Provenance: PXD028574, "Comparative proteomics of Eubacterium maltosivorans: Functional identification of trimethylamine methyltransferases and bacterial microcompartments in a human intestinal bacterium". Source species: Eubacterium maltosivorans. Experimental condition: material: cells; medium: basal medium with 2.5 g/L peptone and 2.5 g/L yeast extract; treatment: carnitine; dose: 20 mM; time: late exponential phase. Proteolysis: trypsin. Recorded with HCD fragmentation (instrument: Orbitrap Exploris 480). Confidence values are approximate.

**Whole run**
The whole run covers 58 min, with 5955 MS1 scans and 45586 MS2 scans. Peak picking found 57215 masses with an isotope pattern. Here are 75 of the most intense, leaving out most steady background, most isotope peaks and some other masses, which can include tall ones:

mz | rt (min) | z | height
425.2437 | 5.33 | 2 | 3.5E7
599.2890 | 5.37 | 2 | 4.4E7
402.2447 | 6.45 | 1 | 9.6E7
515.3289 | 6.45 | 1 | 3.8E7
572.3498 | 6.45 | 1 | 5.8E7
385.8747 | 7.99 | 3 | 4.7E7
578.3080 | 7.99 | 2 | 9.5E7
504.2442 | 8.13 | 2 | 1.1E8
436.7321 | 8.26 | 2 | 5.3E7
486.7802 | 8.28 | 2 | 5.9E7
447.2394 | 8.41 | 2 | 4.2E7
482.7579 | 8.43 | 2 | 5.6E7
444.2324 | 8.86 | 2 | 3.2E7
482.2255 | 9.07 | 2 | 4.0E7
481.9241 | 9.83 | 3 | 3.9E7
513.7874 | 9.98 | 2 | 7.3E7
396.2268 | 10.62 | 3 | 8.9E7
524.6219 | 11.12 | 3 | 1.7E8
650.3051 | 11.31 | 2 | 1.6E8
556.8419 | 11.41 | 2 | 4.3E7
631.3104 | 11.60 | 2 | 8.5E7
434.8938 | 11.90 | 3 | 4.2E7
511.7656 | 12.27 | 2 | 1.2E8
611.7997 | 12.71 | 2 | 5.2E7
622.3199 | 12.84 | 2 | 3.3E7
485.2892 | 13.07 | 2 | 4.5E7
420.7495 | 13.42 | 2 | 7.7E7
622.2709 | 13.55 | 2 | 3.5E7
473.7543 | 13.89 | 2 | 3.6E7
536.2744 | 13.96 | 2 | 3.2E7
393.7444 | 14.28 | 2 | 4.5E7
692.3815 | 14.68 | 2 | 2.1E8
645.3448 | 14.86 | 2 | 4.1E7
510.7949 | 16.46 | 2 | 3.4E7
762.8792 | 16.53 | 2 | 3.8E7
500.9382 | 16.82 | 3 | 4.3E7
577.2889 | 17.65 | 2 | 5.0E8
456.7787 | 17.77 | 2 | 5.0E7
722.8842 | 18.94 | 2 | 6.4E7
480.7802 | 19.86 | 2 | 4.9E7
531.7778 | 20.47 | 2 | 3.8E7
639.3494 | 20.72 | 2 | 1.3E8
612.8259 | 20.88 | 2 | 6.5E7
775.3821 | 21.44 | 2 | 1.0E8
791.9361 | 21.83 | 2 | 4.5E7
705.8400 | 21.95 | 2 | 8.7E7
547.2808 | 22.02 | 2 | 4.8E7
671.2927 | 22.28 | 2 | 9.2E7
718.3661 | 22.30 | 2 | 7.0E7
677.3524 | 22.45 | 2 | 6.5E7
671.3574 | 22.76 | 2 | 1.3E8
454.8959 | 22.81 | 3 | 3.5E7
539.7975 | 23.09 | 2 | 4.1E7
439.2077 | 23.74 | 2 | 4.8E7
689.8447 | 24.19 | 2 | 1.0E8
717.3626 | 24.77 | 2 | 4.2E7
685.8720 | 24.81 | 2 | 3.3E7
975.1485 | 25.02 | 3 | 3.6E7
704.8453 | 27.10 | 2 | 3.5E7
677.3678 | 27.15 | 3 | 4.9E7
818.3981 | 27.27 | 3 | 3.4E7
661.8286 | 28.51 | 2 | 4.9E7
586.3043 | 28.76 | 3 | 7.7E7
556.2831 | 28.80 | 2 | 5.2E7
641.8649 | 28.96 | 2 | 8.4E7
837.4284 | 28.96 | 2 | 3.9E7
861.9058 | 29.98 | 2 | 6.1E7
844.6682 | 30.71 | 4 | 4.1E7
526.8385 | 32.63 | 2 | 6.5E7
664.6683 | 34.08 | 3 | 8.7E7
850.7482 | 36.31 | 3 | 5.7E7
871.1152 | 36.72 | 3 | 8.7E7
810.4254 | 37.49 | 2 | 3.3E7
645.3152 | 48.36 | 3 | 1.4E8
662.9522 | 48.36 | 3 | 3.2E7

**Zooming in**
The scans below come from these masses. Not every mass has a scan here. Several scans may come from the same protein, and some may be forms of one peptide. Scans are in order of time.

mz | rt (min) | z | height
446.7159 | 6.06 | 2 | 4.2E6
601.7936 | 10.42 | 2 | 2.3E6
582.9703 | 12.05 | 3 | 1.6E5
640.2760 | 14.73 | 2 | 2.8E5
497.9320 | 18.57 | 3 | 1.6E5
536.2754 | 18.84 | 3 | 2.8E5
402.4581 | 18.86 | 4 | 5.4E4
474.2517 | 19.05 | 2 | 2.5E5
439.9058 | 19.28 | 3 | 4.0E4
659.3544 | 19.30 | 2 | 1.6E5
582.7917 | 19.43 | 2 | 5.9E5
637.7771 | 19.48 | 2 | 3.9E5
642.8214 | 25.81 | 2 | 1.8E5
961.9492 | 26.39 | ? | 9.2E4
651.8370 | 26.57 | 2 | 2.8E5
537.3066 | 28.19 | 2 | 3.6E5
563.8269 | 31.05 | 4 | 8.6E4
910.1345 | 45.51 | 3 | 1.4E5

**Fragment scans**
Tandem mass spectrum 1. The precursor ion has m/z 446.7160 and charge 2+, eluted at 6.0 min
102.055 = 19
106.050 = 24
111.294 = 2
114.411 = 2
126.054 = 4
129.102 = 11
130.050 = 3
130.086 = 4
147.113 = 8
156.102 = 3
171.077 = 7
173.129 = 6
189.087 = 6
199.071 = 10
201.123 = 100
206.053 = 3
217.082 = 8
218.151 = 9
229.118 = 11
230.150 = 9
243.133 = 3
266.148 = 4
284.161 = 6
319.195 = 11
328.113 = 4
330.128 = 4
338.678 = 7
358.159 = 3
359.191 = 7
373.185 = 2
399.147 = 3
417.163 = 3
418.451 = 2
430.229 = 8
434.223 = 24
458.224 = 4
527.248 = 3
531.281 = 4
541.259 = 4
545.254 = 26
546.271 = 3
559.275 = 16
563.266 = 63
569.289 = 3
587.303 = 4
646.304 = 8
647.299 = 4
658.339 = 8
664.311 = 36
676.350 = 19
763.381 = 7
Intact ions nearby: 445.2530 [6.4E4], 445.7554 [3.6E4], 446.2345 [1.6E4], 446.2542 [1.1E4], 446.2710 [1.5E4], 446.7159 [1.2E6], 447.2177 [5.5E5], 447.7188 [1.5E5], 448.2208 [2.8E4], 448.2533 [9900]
Hits:
#1 ESIEDTAK (99%)
Protein: Ornithine carbamoyltransferase (argF, A0A4P9CCQ4)
Peak annotations: {"102.055": "a1", "129.102": "y1-H2O", "130.086": "y1-NH3", "147.113": "y1", "189.087": "a2", "199.071": "b2-H2O", "201.123": "y2-NH3", "217.082": "b2", "218.151": "y2", "243.133": "internal IE", "319.195": "y3", "338.678": "y6 2+", "358.159": "internal IED", "373.185": "y7-H2O 2+", "417.163": "internal EDTA", "434.223": "y4", "545.254": "y5-H2O", "563.266": "y5", "658.339": "y6-H2O", "676.350": "y6", "763.381": "y7"}

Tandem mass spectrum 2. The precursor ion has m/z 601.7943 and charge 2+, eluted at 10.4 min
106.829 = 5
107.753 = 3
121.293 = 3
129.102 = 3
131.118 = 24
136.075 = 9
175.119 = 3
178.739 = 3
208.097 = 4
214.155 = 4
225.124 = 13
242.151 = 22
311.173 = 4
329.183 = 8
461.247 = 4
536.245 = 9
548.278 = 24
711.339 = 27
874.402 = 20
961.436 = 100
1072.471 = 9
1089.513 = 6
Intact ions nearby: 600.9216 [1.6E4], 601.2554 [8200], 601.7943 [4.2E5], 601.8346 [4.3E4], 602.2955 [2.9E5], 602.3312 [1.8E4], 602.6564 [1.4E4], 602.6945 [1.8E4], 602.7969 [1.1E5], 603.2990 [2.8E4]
Hits:
#1 LQSYYSQSAR (99%)
Protein: Peptidase M16 (CPZ25_006510, A0A4P9C6H6)
Peak annotations: {"136.075": "imm(Y)", "175.119": "y1", "214.155": "a2", "225.124": "b2-NH3", "242.151": "b2", "311.173": "b3-H2O", "329.183": "b3", "461.247": "y4", "536.245": "y9-H2O 2+", "548.278": "y5", "711.339": "y6", "874.402": "y7", "961.436": "y8", "1072.471": "y9-NH3", "1089.513": "y9"}

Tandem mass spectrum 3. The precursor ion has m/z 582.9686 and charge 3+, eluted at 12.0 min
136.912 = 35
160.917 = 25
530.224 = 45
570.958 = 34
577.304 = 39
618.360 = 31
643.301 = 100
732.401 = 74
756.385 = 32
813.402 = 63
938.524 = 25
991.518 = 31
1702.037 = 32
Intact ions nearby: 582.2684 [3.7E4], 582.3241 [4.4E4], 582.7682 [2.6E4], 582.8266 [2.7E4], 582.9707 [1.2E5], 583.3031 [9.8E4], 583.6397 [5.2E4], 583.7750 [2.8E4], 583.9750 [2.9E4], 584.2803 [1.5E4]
Hits:
#1 ERDEILGTTNDSLRK (90%)
Protein: Peptidase M16 (CPZ25_006510, A0A4P9C6H6)
Peak annotations: {"530.224": "b4", "577.304": "parent-NH3 3+", "618.360": "y5", "643.301": "b5", "732.401": "y6", "756.385": "b6", "813.402": "b7", "991.518": "y9"}

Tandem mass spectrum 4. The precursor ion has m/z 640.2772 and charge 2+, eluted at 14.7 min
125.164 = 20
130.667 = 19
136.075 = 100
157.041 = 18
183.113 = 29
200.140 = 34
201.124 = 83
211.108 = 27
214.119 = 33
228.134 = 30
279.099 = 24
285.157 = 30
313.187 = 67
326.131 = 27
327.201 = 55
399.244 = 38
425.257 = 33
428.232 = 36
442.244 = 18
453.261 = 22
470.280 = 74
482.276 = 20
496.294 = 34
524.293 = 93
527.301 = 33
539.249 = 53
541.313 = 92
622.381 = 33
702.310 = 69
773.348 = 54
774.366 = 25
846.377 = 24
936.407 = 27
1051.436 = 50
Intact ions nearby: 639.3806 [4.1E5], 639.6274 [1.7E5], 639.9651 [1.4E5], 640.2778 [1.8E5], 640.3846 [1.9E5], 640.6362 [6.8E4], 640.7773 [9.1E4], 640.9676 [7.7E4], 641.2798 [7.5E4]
Hits:
#1 EVDYAYSSSMK (99%)
Protein: Peptidase M16 (CPZ25_006510, A0A4P9C6H6)
Peak annotations: {"136.075": "imm(Y)", "201.124": "a2", "211.108": "b2-H2O", "326.131": "b3-H2O", "539.249": "y5", "702.310": "y6", "773.348": "y7", "936.407": "y8", "1051.436": "y9"}

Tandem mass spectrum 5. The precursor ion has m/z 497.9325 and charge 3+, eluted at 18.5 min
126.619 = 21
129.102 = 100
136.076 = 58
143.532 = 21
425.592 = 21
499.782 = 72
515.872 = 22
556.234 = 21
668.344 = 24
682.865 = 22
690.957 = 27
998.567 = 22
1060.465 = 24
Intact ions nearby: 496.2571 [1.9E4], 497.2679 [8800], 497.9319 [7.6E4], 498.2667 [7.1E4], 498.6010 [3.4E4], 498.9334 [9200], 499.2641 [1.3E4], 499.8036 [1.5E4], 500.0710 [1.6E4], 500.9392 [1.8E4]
Hits:
#1 GVYSSPEEVLQRK (60%)
Protein: Peptidase M16 (CPZ25_006510, A0A4P9C6H6), if the peptide is right
Peak annotations: {"129.102": "a2", "136.076": "imm(Y)", "499.782": "y8 2+", "668.344": "y11 2+", "998.567": "y8"}

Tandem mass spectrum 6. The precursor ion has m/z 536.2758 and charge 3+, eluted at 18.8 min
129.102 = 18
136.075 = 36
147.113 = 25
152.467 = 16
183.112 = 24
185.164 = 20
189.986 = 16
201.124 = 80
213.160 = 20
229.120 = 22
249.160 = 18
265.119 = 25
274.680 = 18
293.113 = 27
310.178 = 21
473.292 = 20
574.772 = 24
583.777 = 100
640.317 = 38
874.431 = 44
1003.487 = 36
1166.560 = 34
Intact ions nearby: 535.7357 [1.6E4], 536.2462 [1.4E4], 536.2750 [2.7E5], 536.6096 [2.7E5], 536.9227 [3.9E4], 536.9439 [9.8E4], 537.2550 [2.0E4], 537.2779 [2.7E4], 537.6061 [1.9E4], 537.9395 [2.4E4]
Hits:
#1 EVVLYEEEFKGHK (99%)
Protein: Peptidase M16 (CPZ25_006510, A0A4P9C6H6)
Peak annotations: {"129.102": "y1-H2O", "136.075": "imm(Y)", "147.113": "y1", "185.164": "internal VL-CO", "201.124": "a2", "213.160": "internal VL", "229.120": "b2", "265.119": "internal YE-CO", "293.113": "internal YE", "310.178": "b3-H2O", "574.772": "y9-H2O 2+", "583.777": "y9 2+", "640.317": "y10 2+", "874.431": "y7", "1003.487": "y8", "1166.560": "y9"}

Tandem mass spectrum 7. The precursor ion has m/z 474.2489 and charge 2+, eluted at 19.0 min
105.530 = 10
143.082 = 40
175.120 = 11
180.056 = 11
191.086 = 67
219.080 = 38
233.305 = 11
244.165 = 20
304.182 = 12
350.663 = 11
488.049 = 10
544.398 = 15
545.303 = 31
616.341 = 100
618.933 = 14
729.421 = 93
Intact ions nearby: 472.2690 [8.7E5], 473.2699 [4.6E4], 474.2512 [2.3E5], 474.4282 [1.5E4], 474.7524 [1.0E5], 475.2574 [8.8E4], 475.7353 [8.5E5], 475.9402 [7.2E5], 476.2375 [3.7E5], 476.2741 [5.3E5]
Hits:
#1 SMLAQIER (90%)
Protein: XRE family transcriptional regulator (CPZ25_000605, A0A4P9C5P6)
Peak annotations: {"175.120": "y1", "191.086": "a2", "219.080": "b2", "545.303": "y4", "616.341": "y5", "729.421": "y6"}

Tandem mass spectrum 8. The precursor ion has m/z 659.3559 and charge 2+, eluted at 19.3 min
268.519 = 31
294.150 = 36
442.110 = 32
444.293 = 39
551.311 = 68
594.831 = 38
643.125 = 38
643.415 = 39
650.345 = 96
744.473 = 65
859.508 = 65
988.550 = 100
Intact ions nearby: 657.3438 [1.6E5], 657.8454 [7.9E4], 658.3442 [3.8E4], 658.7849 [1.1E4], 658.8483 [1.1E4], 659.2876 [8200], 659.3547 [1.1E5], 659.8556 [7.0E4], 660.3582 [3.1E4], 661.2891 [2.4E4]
Against scan 1, this peptide measures about 425.28 Da heavier. Moved by the same mass, divided by the ion's charge: scan 1's y2 to 643.415 (y6 here), y3 to 744.473 (y7 here), y4 to 859.508 (y8 here), y5 to 988.550 (y9 here), y6 2+ to 551.311 (y10 2+ here).
Hits:
#1 ESIEDTAKVLGR (99%)
Protein: Ornithine carbamoyltransferase (argF, A0A4P9CCQ4)
Peak annotations: {"444.293": "y4", "551.311": "y10 2+", "594.831": "y11 2+", "643.415": "y6", "650.345": "parent-H2O 2+", "744.473": "y7", "859.508": "y8", "988.550": "y9"}

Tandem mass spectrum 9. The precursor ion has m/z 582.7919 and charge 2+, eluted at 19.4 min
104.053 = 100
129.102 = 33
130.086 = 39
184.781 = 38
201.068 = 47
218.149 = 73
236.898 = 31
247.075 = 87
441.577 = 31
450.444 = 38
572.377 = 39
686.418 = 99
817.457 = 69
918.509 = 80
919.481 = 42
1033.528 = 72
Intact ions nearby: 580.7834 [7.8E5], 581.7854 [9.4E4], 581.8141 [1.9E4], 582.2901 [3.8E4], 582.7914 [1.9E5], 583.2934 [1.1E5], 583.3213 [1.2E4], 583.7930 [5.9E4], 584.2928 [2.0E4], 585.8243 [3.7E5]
Hits:
#1 MDTMNQIIAK (99%)
Protein: XRE family transcriptional regulator (CPZ25_000605, A0A4P9C5P6)
Peak annotations: {"104.053": "imm(M)", "129.102": "y1-H2O", "130.086": "y1-NH3", "218.149": "y2", "247.075": "b2", "572.377": "y5", "686.418": "y6", "817.457": "y7", "918.509": "y8", "1033.528": "y9"}

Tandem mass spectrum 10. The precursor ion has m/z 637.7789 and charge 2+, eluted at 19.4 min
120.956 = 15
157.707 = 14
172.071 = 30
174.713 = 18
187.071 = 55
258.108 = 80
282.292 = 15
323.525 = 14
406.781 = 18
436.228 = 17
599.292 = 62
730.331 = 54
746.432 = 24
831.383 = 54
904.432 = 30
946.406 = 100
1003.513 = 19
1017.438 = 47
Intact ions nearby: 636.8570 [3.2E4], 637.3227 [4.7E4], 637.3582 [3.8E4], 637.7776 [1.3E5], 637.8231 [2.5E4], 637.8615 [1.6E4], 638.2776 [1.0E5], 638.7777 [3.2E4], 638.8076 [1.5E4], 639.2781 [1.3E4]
Hits:
#1 ADAADTMYFNR (99%)
Protein: Peptidase M16 (CPZ25_006510, A0A4P9C6H6)
Peak annotations: {"187.071": "b2", "258.108": "b3", "436.228": "y3", "599.292": "y4", "730.331": "y5", "831.383": "y6", "946.406": "y7", "1017.438": "y8"}

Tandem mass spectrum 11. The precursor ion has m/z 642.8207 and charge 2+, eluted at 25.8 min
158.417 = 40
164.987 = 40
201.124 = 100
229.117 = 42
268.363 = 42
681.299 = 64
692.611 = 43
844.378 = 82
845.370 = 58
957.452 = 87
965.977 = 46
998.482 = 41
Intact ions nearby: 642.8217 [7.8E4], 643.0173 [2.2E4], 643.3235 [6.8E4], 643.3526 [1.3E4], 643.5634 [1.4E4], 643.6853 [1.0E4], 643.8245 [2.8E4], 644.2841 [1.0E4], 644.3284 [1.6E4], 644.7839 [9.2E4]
Against scan 6, this peptide measures about 322.18 Da lighter. Shared peaks include scan 6's b2. Moved by the same mass: that scan's y8 to 681.299 (y5 here), y9 to 844.378 (y6 here).
Hits:
#1 EVVLYEEEFK (90%)
Protein: Peptidase M16 (CPZ25_006510, A0A4P9C6H6)
Peak annotations: {"201.124": "a2", "229.117": "b2", "681.299": "y5", "844.378": "y6", "957.452": "y7"}

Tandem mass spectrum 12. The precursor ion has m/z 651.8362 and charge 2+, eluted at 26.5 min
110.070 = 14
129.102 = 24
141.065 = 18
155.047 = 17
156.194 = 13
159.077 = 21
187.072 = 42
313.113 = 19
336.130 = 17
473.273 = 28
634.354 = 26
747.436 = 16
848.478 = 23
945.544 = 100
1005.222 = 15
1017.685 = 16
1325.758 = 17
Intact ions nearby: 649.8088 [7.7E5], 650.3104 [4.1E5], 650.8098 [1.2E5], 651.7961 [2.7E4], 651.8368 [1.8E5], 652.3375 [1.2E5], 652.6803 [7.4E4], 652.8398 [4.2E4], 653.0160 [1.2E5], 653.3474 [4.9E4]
Hits:
#1 GEGNPTISTLWK (90%)
Protein: XRE family transcriptional regulator (CPZ25_000605, A0A4P9C5P6)
Peak annotations: {"129.102": "y1-H2O", "159.077": "a2", "187.072": "b2", "473.273": "y8 2+", "634.354": "y5", "747.436": "y6", "848.478": "y7", "945.544": "y8"}

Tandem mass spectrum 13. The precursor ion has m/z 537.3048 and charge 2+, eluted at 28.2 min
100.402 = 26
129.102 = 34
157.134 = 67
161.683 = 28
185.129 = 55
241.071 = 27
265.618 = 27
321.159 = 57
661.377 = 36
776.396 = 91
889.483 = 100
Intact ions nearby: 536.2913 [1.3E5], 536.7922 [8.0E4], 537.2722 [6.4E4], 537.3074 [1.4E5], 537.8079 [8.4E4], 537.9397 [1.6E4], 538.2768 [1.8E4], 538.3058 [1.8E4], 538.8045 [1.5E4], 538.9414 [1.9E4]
Hits:
#1 ALLDLNIC[Propionamide]K (75%)
Protein: Peptidase M16 (CPZ25_006510, A0A4P9C6H6), if the peptide is right
Peak annotations: {"129.102": "y1-H2O", "157.134": "a2", "185.129": "b2", "321.159": "y2", "661.377": "y5", "776.396": "y6", "889.483": "y7"}

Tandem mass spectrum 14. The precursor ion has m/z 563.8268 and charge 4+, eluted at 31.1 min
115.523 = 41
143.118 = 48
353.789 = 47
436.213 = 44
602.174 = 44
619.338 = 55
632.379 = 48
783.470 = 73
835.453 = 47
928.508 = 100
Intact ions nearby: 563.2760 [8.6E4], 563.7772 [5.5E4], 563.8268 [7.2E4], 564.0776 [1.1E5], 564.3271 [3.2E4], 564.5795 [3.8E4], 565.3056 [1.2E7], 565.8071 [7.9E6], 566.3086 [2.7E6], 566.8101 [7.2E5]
Hits:
#1 GLIISVTGDKDLKEPVLEAVR (60%)
Protein: Peptidase M16 (CPZ25_006510, A0A4P9C6H6), if the peptide is right
Peak annotations: {"143.118": "a2", "619.338": "y17 3+", "783.470": "y7", "835.453": "y15 2+", "928.508": "y17 2+"}

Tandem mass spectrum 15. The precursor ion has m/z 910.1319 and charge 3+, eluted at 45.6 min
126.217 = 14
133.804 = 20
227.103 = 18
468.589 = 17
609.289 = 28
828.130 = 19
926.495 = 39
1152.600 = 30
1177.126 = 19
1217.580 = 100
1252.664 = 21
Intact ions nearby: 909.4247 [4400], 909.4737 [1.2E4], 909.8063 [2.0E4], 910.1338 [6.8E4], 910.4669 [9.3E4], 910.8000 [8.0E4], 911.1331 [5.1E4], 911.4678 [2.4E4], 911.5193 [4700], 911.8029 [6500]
Hits:
#1 LGMHFVAVAPEVLFPEESLVQEMR (60%)
Protein: Ornithine carbamoyltransferase (argF, A0A4P9CCQ4), if the peptide is right
Peak annotations: {"227.103": "internal PE", "609.289": "y10 2+", "926.495": "b9", "1152.600": "b11", "1217.580": "y10"}

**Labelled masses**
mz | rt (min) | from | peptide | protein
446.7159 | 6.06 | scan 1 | ESIEDTAK | argF
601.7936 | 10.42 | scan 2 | LQSYYSQSAR | Peptidase M16 (A0A4P9C6H6)
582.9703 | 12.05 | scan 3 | ERDEILGTTNDSLRK | Peptidase M16 (A0A4P9C6H6)
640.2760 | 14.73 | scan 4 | EVDYAYSSSMK | Peptidase M16 (A0A4P9C6H6)
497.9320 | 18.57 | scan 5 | GVYSSPEEVLQRK (uncertain) | Peptidase M16 (A0A4P9C6H6), if the peptide is right
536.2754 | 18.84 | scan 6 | EVVLYEEEFKGHK | Peptidase M16 (A0A4P9C6H6)
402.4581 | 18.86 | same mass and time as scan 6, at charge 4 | EVVLYEEEFKGHK | Peptidase M16 (A0A4P9C6H6)
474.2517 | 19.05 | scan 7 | SMLAQIER | XRE family transcriptional regulator (A0A4P9C5P6)
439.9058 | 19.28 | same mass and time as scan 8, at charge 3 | ESIEDTAKVLGR | argF
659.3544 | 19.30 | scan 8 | ESIEDTAKVLGR | argF
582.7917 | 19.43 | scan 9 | MDTMNQIIAK | XRE family transcriptional regulator (A0A4P9C5P6)
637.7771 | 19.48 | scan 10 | ADAADTMYFNR | Peptidase M16 (A0A4P9C6H6)
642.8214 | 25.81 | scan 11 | EVVLYEEEFK | Peptidase M16 (A0A4P9C6H6)
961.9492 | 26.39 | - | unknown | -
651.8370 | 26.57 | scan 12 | GEGNPTISTLWK | XRE family transcriptional regulator (A0A4P9C5P6)
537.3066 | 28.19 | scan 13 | ALLDLNIC[Propionamide]K (uncertain) | Peptidase M16 (A0A4P9C6H6), if the peptide is right
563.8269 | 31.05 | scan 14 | GLIISVTGDKDLKEPVLEAVR (uncertain) | Peptidase M16 (A0A4P9C6H6), if the peptide is right
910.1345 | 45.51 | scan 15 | LGMHFVAVAPEVLFPEESLVQEMR (uncertain) | argF, if the peptide is right

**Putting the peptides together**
- Scans 1 and 8: 2 peptides of Ornithine carbamoyltransferase (argF, A0A4P9CCQ4). These scans cover residues 87-98 of its 341 residues. Scan 15 may belong here too.
- Scans 2, 3, 4, 6, 10 and 11: 6 peptides of Peptidase M16 (CPZ25_006510, A0A4P9C6H6). These scans cover residues 332-342, 532-544, 686-695, 902-912 and 921-935 of its 972 residues. Scans 5, 13 and 14 may belong here too.
- Scans 7, 9 and 12: 3 peptides of XRE family transcriptional regulator (CPZ25_000605, A0A4P9C5P6). These scans cover residues 1-10 and 35-54 of its 183 residues.